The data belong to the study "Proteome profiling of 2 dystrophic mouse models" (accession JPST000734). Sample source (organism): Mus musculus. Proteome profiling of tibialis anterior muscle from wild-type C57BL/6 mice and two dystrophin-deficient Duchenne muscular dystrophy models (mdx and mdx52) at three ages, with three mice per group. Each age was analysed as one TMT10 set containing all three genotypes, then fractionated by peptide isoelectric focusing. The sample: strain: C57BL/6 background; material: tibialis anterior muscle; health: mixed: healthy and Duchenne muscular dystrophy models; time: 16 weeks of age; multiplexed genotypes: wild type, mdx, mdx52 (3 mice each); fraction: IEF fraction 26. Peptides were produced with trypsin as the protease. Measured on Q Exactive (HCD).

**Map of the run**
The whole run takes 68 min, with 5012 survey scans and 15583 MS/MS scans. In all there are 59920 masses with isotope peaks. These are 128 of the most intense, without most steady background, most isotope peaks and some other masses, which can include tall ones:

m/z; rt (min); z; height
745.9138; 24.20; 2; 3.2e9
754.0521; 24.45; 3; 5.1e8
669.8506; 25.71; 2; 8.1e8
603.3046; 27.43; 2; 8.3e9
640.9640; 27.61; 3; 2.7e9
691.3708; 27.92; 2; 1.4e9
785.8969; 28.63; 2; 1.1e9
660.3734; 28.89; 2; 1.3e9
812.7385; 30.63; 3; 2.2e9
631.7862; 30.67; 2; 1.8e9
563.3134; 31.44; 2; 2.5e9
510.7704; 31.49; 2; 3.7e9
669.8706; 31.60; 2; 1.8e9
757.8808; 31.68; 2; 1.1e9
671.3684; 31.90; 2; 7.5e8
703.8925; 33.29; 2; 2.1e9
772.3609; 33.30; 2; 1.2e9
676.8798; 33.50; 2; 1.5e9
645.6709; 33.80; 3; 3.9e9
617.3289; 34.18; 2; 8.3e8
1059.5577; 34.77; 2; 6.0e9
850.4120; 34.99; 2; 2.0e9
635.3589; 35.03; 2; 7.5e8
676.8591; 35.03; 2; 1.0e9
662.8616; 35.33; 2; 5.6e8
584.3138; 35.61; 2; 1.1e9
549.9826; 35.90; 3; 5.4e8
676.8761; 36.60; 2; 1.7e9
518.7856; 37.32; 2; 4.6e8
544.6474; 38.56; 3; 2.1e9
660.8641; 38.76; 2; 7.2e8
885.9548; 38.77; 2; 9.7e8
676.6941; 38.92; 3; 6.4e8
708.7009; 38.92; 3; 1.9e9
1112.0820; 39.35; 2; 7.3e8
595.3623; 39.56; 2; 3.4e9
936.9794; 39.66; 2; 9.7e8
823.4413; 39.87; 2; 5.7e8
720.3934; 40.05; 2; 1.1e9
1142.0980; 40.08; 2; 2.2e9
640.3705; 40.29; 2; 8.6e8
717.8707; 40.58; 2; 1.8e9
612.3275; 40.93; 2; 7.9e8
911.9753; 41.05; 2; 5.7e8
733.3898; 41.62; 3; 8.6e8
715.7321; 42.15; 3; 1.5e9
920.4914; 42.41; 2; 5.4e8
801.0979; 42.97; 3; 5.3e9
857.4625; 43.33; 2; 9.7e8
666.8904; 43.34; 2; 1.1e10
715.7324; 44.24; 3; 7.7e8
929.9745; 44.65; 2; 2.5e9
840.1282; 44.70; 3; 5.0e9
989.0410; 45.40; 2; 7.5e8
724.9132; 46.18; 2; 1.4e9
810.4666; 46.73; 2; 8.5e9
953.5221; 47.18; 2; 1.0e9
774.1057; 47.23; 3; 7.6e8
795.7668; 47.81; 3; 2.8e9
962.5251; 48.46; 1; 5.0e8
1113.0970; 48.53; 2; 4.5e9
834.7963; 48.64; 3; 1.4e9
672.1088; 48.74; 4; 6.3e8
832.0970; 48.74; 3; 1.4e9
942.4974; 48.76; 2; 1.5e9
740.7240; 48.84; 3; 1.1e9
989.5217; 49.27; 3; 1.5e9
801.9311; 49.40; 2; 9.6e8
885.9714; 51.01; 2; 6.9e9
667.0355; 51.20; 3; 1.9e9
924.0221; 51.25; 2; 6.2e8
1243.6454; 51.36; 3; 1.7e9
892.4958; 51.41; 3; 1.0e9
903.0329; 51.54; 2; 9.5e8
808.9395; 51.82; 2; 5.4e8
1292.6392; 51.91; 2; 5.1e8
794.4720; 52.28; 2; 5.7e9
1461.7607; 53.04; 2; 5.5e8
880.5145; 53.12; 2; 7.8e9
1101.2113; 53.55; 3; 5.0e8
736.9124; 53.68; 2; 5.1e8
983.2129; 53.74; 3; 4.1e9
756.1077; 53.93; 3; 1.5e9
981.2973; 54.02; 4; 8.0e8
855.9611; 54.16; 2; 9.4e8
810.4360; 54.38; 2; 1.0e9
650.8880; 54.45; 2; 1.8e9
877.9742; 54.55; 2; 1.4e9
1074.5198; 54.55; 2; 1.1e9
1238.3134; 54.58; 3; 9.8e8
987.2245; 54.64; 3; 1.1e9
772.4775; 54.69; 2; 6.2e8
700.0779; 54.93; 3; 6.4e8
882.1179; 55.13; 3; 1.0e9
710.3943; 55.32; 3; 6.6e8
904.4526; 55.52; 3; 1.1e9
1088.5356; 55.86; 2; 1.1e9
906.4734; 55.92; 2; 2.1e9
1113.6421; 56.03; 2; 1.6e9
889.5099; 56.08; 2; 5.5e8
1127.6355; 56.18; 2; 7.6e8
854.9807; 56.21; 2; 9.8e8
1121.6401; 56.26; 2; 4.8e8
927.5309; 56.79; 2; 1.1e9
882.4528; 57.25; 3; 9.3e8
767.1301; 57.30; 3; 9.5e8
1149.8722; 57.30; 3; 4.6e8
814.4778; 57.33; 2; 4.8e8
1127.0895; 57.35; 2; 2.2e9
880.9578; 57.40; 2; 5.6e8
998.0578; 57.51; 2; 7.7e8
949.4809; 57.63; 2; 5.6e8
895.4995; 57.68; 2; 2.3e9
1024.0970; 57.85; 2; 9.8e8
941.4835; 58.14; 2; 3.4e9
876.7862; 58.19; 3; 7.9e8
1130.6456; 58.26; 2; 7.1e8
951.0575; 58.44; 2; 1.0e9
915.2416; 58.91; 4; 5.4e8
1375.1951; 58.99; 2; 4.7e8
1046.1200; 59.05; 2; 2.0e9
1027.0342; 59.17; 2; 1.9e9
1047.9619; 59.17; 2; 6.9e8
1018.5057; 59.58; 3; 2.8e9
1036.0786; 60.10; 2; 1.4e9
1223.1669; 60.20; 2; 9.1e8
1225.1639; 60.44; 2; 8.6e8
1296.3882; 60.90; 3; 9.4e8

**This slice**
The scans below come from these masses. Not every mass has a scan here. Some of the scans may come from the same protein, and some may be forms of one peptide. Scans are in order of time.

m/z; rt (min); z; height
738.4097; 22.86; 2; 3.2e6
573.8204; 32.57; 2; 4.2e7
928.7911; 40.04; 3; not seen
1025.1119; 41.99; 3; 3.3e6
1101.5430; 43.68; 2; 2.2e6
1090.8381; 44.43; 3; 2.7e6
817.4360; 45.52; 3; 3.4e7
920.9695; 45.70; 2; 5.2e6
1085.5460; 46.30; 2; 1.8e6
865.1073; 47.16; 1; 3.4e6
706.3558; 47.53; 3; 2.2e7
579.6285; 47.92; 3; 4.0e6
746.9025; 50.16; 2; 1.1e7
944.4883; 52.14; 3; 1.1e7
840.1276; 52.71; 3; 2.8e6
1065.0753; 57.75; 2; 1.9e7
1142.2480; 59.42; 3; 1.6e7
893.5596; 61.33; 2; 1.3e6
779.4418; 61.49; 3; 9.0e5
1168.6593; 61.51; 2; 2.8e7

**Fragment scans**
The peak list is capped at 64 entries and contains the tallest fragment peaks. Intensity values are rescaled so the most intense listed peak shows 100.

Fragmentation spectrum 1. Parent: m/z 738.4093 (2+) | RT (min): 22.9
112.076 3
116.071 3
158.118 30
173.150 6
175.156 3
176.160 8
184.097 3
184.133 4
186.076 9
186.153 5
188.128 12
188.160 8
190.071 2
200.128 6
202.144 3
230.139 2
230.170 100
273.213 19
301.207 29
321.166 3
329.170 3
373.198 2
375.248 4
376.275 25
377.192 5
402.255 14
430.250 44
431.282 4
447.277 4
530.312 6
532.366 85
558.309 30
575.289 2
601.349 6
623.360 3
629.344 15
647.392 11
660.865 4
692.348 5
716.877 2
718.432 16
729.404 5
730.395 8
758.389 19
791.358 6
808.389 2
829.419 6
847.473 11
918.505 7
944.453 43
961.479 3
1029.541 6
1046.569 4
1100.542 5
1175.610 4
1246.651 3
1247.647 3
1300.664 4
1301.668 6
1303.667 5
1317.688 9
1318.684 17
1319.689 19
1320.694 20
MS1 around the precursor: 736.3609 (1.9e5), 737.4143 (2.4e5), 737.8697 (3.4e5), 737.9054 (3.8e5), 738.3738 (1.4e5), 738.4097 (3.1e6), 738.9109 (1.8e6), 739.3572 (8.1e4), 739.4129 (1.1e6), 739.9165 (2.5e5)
Annotated peaks: tag ion 230.170, a1 273.213, b1 301.207, y1 376.275, a2 402.255, b2 430.250, a3 530.312, b3 558.309, a4 601.349, b4 629.344, y3 647.392, y4 718.432, precursor-H2O(2+) 729.404, a5 730.395, b5 758.389, b6 829.419, y5 847.473, y6 918.505, y7-NH3 1029.541, y7 1046.569, b8 1100.542, y8 1175.610
Potential peptides: {"(+229.16)-AEQAEAE(+14.02)QK(+229.16)": "90%"}
Protein: Tropomyosin alpha-3 chain (Tpm3, P21107)

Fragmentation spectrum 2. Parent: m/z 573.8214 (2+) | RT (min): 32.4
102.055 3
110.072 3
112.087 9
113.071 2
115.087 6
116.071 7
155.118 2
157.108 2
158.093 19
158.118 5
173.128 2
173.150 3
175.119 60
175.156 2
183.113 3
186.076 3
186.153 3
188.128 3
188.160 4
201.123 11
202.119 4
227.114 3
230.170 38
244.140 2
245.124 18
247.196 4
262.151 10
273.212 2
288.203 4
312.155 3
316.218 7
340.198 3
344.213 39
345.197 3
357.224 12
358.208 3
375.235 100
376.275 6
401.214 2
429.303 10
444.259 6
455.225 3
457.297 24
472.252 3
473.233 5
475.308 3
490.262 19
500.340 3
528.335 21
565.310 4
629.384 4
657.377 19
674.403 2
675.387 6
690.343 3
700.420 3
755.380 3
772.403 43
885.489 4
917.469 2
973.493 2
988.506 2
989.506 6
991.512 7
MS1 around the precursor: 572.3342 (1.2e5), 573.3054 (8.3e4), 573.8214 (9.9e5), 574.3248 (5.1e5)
Annotated peaks: imm E 102.055, imm R-NH3 112.087, y1-H2O 157.108, y1-NH3 158.093, internal-IS-CO 173.128, y1 175.119, internal-IS-H2O 183.113, internal-IS 201.123, tag ion 230.170, y2-H2O 244.140, y2-NH3 245.124, y2 262.151, a1 316.218, b1 344.213, y3-H2O 357.224, y3-NH3 358.208, y3 375.235, a2 429.303, b2 457.297, y4-H2O 472.252, y4-NH3 473.233, y4 490.262, a3 500.340, b3 528.335, precursor-NH3(2+) 565.310, a4 629.384, b4 657.377, y6 690.343, b5-NH3 755.380, b5 772.403, b6 885.489
Potential peptides: {"(+229.16)-NLAEN(+0.98)ISR": "99%"}
Protein: Glycogen phosphorylase, muscle form (Pygm, Q9WUB3) (or a close relative)

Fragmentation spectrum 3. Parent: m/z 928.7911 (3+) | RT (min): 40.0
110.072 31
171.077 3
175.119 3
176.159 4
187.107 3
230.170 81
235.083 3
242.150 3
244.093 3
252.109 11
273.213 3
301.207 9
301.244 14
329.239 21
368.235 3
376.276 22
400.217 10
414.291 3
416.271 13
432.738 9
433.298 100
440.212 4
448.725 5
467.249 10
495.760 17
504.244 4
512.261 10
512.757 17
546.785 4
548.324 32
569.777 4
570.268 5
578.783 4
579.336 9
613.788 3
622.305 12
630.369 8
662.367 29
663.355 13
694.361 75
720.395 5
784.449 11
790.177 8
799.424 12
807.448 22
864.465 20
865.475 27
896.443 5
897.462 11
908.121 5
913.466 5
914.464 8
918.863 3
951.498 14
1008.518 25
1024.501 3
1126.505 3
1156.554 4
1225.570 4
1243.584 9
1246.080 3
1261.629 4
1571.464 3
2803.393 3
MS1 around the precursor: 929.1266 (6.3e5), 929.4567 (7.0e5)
Annotated peaks: imm H 110.072, internal-SV 187.107, tag ion 230.170, internal-N(+0.98)Q 244.093, internal-NH 252.109, a1 301.244, b1 329.239, y1 376.276, y5(2+) 400.217, b2 416.271, y2 433.298, y6-NH3(2+) 448.725, y7-H2O(2+) 512.261, y7-NH3(2+) 512.757, y3 548.324, y8-H2O(2+) 569.777, y8-NH3(2+) 570.268, y8(2+) 578.783, b3 579.336, y9-NH3(2+) 613.788, y4 662.367, b4 694.361, y5 799.424, b5 807.448, b6 864.465, y6-NH3 896.443, y6 913.466, b7 951.498, b8 1008.518, y7-NH3 1024.501, y8 1156.554, y9-H2O 1225.570, y9 1243.584
Potential peptides: {"(+229.16)-VSYDLGSGM(+15.99)TSVVSN(+0.98)QNHNDGK(+229.16)": "65%", "(+229.16)-VSYDLGSGM(+15.99)TSVVSNQ(+0.98)NHNDGK(+229.16)": "25%", "(+229.16)-VSYDLGSGM(+15.99)TSVVSNQN(+0.98)HNDGK(+229.16)": "5%"}
Protein: Laminin subunit alpha-2 (Lama2, Q60675)

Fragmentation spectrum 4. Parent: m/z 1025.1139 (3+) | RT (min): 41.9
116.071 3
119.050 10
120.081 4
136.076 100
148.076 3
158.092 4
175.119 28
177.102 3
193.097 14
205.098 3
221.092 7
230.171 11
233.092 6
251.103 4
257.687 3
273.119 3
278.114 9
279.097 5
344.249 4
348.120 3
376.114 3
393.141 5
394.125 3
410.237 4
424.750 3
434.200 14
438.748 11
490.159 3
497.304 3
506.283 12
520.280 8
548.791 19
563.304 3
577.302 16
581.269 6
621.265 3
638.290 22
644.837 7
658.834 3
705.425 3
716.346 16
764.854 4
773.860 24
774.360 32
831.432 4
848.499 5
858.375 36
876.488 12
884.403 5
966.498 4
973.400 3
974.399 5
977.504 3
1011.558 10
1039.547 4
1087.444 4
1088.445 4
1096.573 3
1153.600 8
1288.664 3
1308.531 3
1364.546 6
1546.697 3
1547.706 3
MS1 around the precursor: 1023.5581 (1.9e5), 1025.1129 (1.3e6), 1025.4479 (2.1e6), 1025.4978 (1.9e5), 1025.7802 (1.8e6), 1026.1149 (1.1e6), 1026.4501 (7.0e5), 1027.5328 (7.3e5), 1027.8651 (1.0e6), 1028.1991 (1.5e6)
Annotated peaks: no ion series assigned
Potential peptides: not identified

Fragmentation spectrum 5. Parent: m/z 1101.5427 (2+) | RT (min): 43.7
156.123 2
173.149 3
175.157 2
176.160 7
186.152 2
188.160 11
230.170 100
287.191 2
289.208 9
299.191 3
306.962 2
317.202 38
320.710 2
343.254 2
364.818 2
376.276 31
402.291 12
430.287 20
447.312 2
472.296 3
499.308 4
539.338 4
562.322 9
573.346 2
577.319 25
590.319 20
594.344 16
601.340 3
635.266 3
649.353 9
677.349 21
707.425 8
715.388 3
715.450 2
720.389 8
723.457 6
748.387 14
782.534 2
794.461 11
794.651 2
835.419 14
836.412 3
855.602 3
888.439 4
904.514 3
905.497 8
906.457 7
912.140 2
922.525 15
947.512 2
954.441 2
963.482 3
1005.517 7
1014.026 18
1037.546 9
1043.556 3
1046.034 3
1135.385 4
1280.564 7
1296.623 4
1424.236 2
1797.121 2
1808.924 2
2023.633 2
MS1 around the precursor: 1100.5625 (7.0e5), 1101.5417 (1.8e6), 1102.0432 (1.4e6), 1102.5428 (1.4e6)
Annotated peaks: tag ion 230.170, a1 289.208, b1 317.202, y1 376.276, a2 402.291, b2 430.287, a3 562.322, y2-NH3 577.319, b3 590.319, y2 594.344, a4 649.353, b4 677.349, y3 707.425, a5 720.389, b5 748.387, y4 794.461, b6 835.419, b7-H2O 888.439, y5-H2O 904.514, y5-NH3 905.497, b7 906.457, y5 922.525, b8 963.482, y6 1037.546, b11 1280.564, y9 1296.623
Potential peptides: {"(+229.16)-SLC(+57.02)SASAGSDDQSLW(+31.99)K(+229.16)": "90%"}
Protein: Stromal interaction molecule 1 (Stim1, A0A1B0GQZ3)

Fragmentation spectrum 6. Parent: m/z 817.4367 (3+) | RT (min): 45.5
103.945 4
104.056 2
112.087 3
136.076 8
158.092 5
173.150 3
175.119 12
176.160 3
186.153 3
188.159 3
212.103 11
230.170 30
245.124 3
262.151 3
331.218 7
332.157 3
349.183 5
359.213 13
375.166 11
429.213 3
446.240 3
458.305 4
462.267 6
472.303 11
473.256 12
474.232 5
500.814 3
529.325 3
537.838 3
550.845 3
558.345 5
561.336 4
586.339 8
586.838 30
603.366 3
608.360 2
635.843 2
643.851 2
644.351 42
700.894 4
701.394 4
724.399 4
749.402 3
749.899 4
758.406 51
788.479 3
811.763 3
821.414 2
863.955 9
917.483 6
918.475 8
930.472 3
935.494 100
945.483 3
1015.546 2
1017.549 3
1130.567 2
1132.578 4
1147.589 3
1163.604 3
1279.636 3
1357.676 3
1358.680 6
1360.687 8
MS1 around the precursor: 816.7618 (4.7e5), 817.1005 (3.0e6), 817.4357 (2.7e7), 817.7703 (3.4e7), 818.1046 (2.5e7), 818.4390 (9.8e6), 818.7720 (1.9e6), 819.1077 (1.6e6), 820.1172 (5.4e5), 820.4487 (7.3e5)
Annotated peaks: imm R-NH3 112.087, imm Y 136.076, y1-NH3 158.092, y1 175.119, internal-PN 212.103, tag ion 230.170, y2-NH3 245.124, y2 262.151, a1 331.218, y3-NH3 332.157, y3 349.183, b1 359.213, internal-PNY 375.166, y4 462.267, b4(2+) 472.303, b2 473.256, internal-PNYV 474.232, b5(2+) 500.814, b6(2+) 529.325, a3 558.345, y5 561.336, b3 586.339, b7(2+) 586.838, b8-NH3(2+) 635.843, b8(2+) 644.351, b9(2+) 700.894, b9(2+) M+1 701.394, y6 724.399, b10-H2O(2+) 749.402, b10-NH3(2+) 749.899, b10(2+) 758.406, precursor-NH3(3+) 811.763, y7-NH3 821.414, b12(2+) 863.955, y8-H2O 917.483, y8-NH3 918.475, y8 935.494, b13(2+) 945.483, y10 1163.604
Potential peptides: {"(+229.16)-ENLK(+229.16)GGDDLDPNYVLSSR": "99%"}
Protein: Creatine kinase M-type (Ckm, P07310)

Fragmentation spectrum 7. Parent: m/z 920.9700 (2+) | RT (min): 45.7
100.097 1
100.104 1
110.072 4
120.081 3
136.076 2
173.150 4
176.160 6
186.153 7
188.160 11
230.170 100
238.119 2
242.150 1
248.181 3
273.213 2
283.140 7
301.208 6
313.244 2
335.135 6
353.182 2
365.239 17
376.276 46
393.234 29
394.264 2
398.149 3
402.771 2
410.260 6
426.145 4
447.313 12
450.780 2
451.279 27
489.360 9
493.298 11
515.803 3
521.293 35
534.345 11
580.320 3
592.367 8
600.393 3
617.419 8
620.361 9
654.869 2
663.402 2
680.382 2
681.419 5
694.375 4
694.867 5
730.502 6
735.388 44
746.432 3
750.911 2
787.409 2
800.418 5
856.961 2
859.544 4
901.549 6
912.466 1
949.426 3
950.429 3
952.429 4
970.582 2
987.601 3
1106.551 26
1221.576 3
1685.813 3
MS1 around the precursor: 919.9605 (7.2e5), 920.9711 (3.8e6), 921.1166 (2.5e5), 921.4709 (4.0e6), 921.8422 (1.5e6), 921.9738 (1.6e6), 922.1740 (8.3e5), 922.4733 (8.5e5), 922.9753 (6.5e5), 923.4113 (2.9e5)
Annotated peaks: imm F 120.081, imm Y 136.076, tag ion 230.170, a1 365.239, y1 376.276, b1 393.234, internal-PD(-18.01)AC(+57.02) 426.145, y2 447.313, a2 493.298, b2 521.293, y3 534.345, a3 592.367, b3 620.361, y4-H2O 663.402, y4 681.419, b4 735.388, y8 1106.551, y9 1221.576
Potential peptides: {"(+229.16)-YQVDPD(-18.01)AC(+57.02)FSAK(+229.16)": "85%"}
Protein: Non-selective voltage-gated ion channel VDAC1 (Vdac1, Q60932)

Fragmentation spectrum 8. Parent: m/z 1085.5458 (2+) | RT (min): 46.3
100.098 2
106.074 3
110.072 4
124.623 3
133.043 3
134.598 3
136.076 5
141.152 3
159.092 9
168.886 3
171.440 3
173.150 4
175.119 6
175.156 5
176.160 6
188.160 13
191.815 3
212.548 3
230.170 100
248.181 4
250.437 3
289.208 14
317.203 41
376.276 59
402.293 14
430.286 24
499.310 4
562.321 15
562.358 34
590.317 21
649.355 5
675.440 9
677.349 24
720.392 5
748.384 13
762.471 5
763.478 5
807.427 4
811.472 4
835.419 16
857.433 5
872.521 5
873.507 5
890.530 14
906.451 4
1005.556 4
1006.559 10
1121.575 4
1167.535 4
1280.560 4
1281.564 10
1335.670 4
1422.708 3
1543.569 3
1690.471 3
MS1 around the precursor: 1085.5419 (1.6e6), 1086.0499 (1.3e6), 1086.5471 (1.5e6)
Compared with scan 5, this peptide measures about 31.99 Da lighter. The peaks in common include scan 5's b2, b3, b4, b5, b6, b7, b11 and y1. Moved by the same mass: that scan's y2 to 562.358, y3 to 675.440, y4 to 762.471, y5 to 890.530, y6 to 1005.556.
Annotated peaks: imm C(cam) 133.043, imm W 159.092, tag ion 230.170, a1 289.208, b1 317.203, y1 376.276, a2 402.293, b2 430.286, a3 562.321, y2 562.358, b3 590.317, a4 649.355, y3 675.440, b4 677.349, a5 720.392, b5 748.384, y4 762.471, a6 807.427, b6 835.419, y5-H2O 872.521, y5-NH3 873.507, y5 890.530, b7 906.451, y6 1005.556, b11 1280.560, y10 1335.670, y11 1422.708
Potential peptides: {"(+229.16)-SLC(+57.02)SASAGSDDQSLWK(+229.16)": "99%"}
Protein: Stromal interaction molecule 1 (Stim1, A0A1B0GQZ3)

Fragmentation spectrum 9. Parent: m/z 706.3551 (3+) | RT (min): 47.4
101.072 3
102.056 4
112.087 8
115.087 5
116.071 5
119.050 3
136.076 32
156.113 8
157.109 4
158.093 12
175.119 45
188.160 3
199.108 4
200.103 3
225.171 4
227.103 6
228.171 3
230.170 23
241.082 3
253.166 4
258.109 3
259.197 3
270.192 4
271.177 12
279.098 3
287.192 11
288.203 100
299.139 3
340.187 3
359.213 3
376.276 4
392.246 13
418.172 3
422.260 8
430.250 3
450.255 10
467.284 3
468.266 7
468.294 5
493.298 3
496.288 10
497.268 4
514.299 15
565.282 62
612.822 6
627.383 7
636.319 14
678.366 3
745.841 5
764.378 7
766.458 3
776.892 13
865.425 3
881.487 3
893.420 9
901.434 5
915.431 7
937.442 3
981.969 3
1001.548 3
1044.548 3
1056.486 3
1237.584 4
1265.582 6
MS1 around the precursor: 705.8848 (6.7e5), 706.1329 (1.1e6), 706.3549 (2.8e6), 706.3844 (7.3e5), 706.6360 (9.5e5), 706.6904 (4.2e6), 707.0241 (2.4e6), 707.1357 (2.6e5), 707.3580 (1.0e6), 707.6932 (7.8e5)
Annotated peaks: imm Q 101.072, imm E 102.056, imm R-NH3 112.087, imm Y 136.076, y1-H2O 157.109, y1-NH3 158.093, y1 175.119, internal-PE-CO 199.108, internal-AQ 200.103, internal-PE 227.103, tag ion 230.170, internal-QE 258.109, a1 259.197, y2-H2O 270.192, y2-NH3 271.177, internal-YN(+0.98) 279.098, b1 287.192, y2 288.203, internal-IPE 340.187, y6(2+) 392.246, a2 422.260, b2 450.255, y4-H2O 496.288, y4-NH3 497.268, y4 514.299, b3 565.282, y9(2+) 612.822, y5 627.383, b4 636.319, b10(2+) 745.841, b5 764.378, y6-NH3 766.458, y12(2+) 776.892, a6 865.425, y7-NH3 881.487, b6 893.420, b13(2+) 915.431, y8-NH3 1044.548, b7 1056.486
Potential peptides: {"(+229.16)-GYN(+0.98)AQEYYDRIPELR": "99%"}
Protein: Glycogen phosphorylase, muscle form (Pygm, Q9WUB3)

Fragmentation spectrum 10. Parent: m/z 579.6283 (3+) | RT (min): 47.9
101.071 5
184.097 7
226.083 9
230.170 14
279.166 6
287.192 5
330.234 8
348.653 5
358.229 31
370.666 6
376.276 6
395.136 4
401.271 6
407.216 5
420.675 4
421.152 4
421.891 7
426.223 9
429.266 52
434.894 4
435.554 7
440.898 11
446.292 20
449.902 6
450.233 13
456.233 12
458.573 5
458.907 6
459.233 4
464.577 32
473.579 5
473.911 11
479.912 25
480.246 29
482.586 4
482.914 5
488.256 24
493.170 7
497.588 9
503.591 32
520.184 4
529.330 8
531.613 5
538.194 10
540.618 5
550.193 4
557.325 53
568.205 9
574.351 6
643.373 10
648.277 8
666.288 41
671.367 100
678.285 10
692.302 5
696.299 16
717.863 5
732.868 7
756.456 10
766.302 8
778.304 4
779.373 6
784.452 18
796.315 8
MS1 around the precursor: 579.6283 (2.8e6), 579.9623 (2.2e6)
Annotated peaks: no ion series assigned
Potential peptides: unknown

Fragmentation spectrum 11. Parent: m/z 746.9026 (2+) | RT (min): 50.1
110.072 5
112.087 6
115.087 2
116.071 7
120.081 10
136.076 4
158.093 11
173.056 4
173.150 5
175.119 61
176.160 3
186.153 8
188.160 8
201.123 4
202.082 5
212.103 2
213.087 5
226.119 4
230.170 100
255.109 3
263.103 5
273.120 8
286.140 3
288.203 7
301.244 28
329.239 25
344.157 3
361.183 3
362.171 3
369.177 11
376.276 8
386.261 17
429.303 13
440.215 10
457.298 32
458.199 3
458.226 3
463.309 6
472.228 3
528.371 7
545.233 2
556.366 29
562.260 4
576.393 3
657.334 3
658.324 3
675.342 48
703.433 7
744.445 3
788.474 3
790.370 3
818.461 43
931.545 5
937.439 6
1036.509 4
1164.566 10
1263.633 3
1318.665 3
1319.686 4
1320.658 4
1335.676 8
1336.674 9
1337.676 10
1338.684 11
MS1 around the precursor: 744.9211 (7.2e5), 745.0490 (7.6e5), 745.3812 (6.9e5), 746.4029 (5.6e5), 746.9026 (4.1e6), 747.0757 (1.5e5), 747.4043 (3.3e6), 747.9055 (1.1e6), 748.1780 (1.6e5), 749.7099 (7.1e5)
Annotated peaks: imm R-NH3 112.087, imm F 120.081, y1-NH3 158.093, y1 175.119, internal-IS 201.123, internal-SN 202.082, tag ion 230.170, internal-FD 263.103, y2-NH3 273.120, a1 301.244, b1 329.239, y3-NH3 344.157, y3 361.183, internal-VFD 362.171, b2 386.261, a3 429.303, b3 457.298, y4-NH3 458.199, a4 528.371, y5-NH3 545.233, b4 556.366, y5 562.260, y6-H2O 657.334, y6 675.342, b5 703.433, y7 790.370, b6 818.461, b7 931.545, y8 937.439, y9 1036.509, y11 1164.566
Potential peptides: {"(+229.16)-VGAVFDISNADR": "99%"}
Protein: Creatine kinase M-type (Ckm, P07310)

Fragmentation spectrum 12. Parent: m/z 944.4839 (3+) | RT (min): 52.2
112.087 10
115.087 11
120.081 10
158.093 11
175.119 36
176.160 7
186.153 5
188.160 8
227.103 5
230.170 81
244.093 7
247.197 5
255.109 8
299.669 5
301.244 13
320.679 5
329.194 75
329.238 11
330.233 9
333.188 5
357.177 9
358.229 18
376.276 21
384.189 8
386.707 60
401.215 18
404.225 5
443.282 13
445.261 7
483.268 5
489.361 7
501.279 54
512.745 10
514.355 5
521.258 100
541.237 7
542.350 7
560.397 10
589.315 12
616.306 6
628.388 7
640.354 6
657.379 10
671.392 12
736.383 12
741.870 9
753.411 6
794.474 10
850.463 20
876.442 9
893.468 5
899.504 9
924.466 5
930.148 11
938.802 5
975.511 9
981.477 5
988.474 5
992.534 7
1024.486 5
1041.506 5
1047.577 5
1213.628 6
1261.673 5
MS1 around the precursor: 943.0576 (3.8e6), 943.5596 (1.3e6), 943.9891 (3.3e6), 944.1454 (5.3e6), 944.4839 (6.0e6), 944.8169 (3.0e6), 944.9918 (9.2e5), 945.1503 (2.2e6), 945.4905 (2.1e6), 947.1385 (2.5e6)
Annotated peaks: imm R-NH3 112.087, imm F 120.081, y1-NH3 158.093, y1 175.119, tag ion 230.170, y6-NH3(2+) 320.679, y6(2+) 329.194, a1 330.233, y3 333.188, b1 358.229, y7(2+) 386.707, y4 404.225, b2 445.261, y5-H2O 483.268, y5 501.279, y10-NH3(2+) 512.745, y10(2+) 521.258, b4 589.315, y6-NH3 640.354, y6 657.379, b5 736.383, y14(2+) 741.870, y10-NH3 1024.486, y10 1041.506
Potential peptides: {"(+229.16)-QSGSFRVLQ(+0.98)DLVNDGPDDRPAGTR at M+1": "50%", "(+229.16)-QSGSFRVLQDLVNDGPDDRPAGTR at M+2": "25%", "(+229.16)-QSGSFRVLQDLVN(+0.98)DGPDDRPAGTR at M+1": "10%"}
Protein: PDZ and LIM domain protein 3 (Pdlim3, A0A1B0GSX6)

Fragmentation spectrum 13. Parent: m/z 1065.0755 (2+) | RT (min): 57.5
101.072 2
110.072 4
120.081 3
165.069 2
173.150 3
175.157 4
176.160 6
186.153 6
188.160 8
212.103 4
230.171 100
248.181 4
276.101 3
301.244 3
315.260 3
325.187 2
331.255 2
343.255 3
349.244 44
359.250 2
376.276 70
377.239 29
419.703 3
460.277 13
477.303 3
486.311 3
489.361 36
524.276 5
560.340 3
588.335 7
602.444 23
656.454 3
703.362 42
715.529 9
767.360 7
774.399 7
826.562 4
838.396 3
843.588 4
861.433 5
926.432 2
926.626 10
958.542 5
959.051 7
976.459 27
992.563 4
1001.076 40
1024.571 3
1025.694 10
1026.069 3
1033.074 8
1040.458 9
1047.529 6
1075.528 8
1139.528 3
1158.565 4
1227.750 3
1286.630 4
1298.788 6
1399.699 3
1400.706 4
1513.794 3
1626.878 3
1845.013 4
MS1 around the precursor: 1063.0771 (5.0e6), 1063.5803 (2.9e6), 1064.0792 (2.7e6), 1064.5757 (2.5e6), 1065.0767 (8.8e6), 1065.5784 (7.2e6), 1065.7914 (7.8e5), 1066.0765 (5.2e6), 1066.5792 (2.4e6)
Annotated peaks: imm Q 101.072, imm F 120.081, tag ion 230.171, a1 349.244, y1-NH3 359.250, y1 376.276, b1 377.239, b2-CH4SO 460.277, y2 489.361, b2 524.276, b3-CH4SO 588.335, y3 602.444, b4-CH4SO 703.362, y4 715.529, b4 767.360, b5-CH4SO 774.399, y5-NH3 826.562, b5 838.396, y5 843.588, b6-CH4SO 861.433, y6-CH4SO 926.626, b7-CH4SO 976.459, y7-CH4SO 1025.694, precursor-CH4SO(2+) 1033.074, b7 1040.458, b8-CH4SO 1075.528, b8 1139.528, y9-CH4SO 1227.750, y10-CH4SO 1298.788
Potential peptides: {"(+229.16)-FM(+15.99)QDASDVM(+15.99)QLLLK(+229.16)": "99%"}
Protein: Importin-5 (Ipo5, Q8BKC5)

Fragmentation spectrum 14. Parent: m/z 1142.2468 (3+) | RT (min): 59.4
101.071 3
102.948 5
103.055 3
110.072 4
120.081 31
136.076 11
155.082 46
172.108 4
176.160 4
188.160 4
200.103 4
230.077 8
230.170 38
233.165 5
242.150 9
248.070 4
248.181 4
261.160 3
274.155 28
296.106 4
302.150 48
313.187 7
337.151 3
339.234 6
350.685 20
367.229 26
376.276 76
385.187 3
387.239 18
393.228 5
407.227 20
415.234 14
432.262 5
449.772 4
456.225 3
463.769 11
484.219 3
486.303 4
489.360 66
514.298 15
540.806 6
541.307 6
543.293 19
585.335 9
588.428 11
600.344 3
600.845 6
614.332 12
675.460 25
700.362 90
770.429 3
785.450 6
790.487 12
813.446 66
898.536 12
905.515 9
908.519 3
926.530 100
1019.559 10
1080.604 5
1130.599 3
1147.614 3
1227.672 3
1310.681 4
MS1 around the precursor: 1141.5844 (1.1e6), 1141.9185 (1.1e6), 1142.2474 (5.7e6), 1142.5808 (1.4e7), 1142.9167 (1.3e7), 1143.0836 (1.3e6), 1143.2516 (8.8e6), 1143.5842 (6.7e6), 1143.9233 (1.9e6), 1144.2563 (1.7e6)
Annotated peaks: imm Q 101.071, imm H 110.072, imm F 120.081, imm Y 136.076, internal-PG 155.082, internal-QA-CO 172.108, internal-QA 200.103, internal-ND 230.077, tag ion 230.170, internal-FL-CO 233.165, internal-LQ 242.150, internal-SC(+57.02) 248.070, internal-FL 261.160, internal-PGF 302.150, internal-LQA 313.187, a1 339.234, b4(2+) 350.685, b1 367.229, y1 376.276, b5(2+) 407.227, internal-LPGF 415.234, b6(2+) 463.769, a2 486.303, y2 489.360, b2 514.298, b8(2+) 540.806, b8(2+) M+1 541.307, internal-PGFLQ 543.293, b3 585.335, y3 588.428, internal-PGFLQA 614.332, y4 675.460, b4 700.362, b12(2+) 770.429, a5 785.450, y5 790.487, b5 813.446, a6 898.536, y6 905.515, b6-H2O 908.519, b6 926.530, y7 1019.559, b8 1080.604, y8-NH3 1130.599, y8 1147.614, b9 1227.672, y9 1310.681
Potential peptides: {"(+229.16)-HFADLLPGFLQAVNDSC(+57.02)YQNDDSVLK(+229.16)": "99%"}
Protein: Importin-5 (Ipo5, Q8BKC5)

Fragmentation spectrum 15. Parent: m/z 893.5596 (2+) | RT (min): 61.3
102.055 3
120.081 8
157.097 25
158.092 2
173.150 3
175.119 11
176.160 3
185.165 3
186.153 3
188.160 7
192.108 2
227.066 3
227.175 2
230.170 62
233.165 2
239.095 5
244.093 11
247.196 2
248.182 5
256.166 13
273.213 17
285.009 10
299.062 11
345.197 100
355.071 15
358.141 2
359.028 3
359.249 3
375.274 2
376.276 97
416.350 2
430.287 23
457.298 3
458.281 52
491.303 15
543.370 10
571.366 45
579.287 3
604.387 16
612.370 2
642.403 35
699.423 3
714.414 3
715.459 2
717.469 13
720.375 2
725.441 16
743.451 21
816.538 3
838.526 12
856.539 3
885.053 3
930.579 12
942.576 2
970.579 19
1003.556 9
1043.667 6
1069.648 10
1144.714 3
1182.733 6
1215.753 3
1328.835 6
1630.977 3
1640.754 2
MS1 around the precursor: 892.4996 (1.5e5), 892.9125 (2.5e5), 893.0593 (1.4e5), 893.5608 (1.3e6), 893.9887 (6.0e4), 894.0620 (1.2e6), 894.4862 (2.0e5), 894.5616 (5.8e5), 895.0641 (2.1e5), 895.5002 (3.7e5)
Annotated peaks: internal-IL 227.175, tag ion 230.170, b1 345.197, y1-NH3 359.249, y1 376.276, a2 430.287, b2 458.281, y2 491.303, a3 543.370, b3 571.366, y3 604.387, b4 642.403, a5 715.459, y4 717.469, b5-H2O 725.441, b5 743.451, y5 816.538, b6-H2O 838.526, b6 856.539, precursor-NH3(2+) 885.053, y6 930.579, a7 942.576, b7 970.579, y7 1043.667, b8 1069.648, y8 1144.714, b9 1182.733, y9 1215.753, y10 1328.835
Potential peptides: {"(+229.16)-DILATINVILDK(+229.16)": "99%"}
Protein: Adhesion G protein-coupled receptor F5 (Adgrf5, G5E8Q8)

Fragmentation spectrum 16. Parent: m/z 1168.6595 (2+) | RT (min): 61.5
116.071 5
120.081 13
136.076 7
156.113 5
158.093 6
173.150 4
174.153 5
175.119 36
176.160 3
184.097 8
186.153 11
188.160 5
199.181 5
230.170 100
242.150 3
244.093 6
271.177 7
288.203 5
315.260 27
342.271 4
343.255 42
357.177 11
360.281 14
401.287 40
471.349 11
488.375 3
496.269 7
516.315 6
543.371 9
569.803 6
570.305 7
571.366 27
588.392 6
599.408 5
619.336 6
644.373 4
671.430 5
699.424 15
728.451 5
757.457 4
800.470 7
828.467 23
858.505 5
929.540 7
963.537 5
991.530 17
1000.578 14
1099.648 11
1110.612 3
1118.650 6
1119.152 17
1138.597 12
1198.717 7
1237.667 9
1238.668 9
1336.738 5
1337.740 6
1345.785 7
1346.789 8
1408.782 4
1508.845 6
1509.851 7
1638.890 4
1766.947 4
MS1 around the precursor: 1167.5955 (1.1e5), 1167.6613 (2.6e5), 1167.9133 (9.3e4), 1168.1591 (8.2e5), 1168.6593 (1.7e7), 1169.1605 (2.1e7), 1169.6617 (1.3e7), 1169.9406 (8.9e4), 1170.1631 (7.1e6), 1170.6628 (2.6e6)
Annotated peaks: imm F 120.081, imm Y 136.076, y1-NH3 158.093, y1 175.119, tag ion 230.170, internal-LQ 242.150, internal-QD 244.093, y2-NH3 271.177, y2 288.203, a1 315.260, b1 343.255, internal-K(+100.02)Q 357.177, y3 401.287, y4 516.315, a2 543.371, b2 571.366, y5 644.373, a3 671.430, b3 699.424, y6 757.457, a4 800.470, b4 828.467, y7 858.505, y8 929.540, a5 963.537, b5 991.530, y9 1000.578, y10 1099.648, a6 1110.612, b6 1138.597, y11 1198.717, b7 1237.667, b7 M+1 1238.668, b8 1336.738, b8 M+1 1337.740, y12 1345.785, y12 M+1 1346.789, y13 1508.845, y13 M+1 1509.851
Potential peptides: {"(+229.16)-LK(+100.02)QEYFVVAATLQDIIR": "90%"}
Protein: Glycogen phosphorylase, muscle form (Pygm, Q9WUB3) (or a close relative)

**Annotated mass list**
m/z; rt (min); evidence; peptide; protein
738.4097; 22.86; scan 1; (+229.16)-AEQAEAE(+14.02)QK(+229.16); Tpm3
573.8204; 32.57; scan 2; (+229.16)-NLAEN(+0.98)ISR; Pygm (or a close relative)
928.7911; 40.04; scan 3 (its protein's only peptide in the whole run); (+229.16)-VSYDLGSGM(+15.99)TSVVSN(+0.98)QNHNDGK(+229.16) (site uncertain); Lama2 (rests on one peptide)
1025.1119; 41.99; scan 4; no label; -
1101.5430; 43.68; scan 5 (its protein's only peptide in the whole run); (+229.16)-SLC(+57.02)SASAGSDDQSLW(+31.99)K(+229.16); Stim1 (rests on one peptide)
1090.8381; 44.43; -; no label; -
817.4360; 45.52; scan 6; (+229.16)-ENLK(+229.16)GGDDLDPNYVLSSR; Ckm
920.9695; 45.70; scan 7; (+229.16)-YQVDPD(-18.01)AC(+57.02)FSAK(+229.16); Vdac1
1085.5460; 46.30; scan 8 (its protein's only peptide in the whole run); (+229.16)-SLC(+57.02)SASAGSDDQSLWK(+229.16); Stim1 (rests on one peptide)
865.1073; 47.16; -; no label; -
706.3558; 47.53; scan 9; (+229.16)-GYN(+0.98)AQEYYDRIPELR; Pygm
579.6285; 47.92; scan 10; no label; -
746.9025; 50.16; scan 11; (+229.16)-VGAVFDISNADR; Ckm
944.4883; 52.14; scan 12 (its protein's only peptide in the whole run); (+229.16)-QSGSFRVLQ(+0.98)DLVNDGPDDRPAGTR at M+1 (uncertain); Pdlim3 (rests on one peptide)
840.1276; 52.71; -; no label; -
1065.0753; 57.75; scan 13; (+229.16)-FM(+15.99)QDASDVM(+15.99)QLLLK(+229.16); Ipo5
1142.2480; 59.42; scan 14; (+229.16)-HFADLLPGFLQAVNDSC(+57.02)YQNDDSVLK(+229.16); Ipo5
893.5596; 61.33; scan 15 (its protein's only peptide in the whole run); (+229.16)-DILATINVILDK(+229.16); Adgrf5 (rests on one peptide)
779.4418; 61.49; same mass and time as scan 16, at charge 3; (+229.16)-LK(+100.02)QEYFVVAATLQDIIR; Pygm (or a close relative)
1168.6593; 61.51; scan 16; (+229.16)-LK(+100.02)QEYFVVAATLQDIIR; Pygm (or a close relative)

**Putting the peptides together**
- Scans 2, 9 and 16: 3 peptides of Glycogen phosphorylase, muscle form (Pygm, Q9WUB3). These scans cover residues 271-278, 294-310 and 726-740 of its 842 residues. 2 of the peptides could also come from a close relative.
- Scans 6 and 11: 2 peptides of Creatine kinase M-type (Ckm, P07310). These scans cover residues 113-130 and 330-341 of its 381 residues.
- Scans 13 and 14: 2 peptides of Importin-5 (Ipo5, Q8BKC5). These scans cover residues 213-238 and 573-586 of its 1097 residues.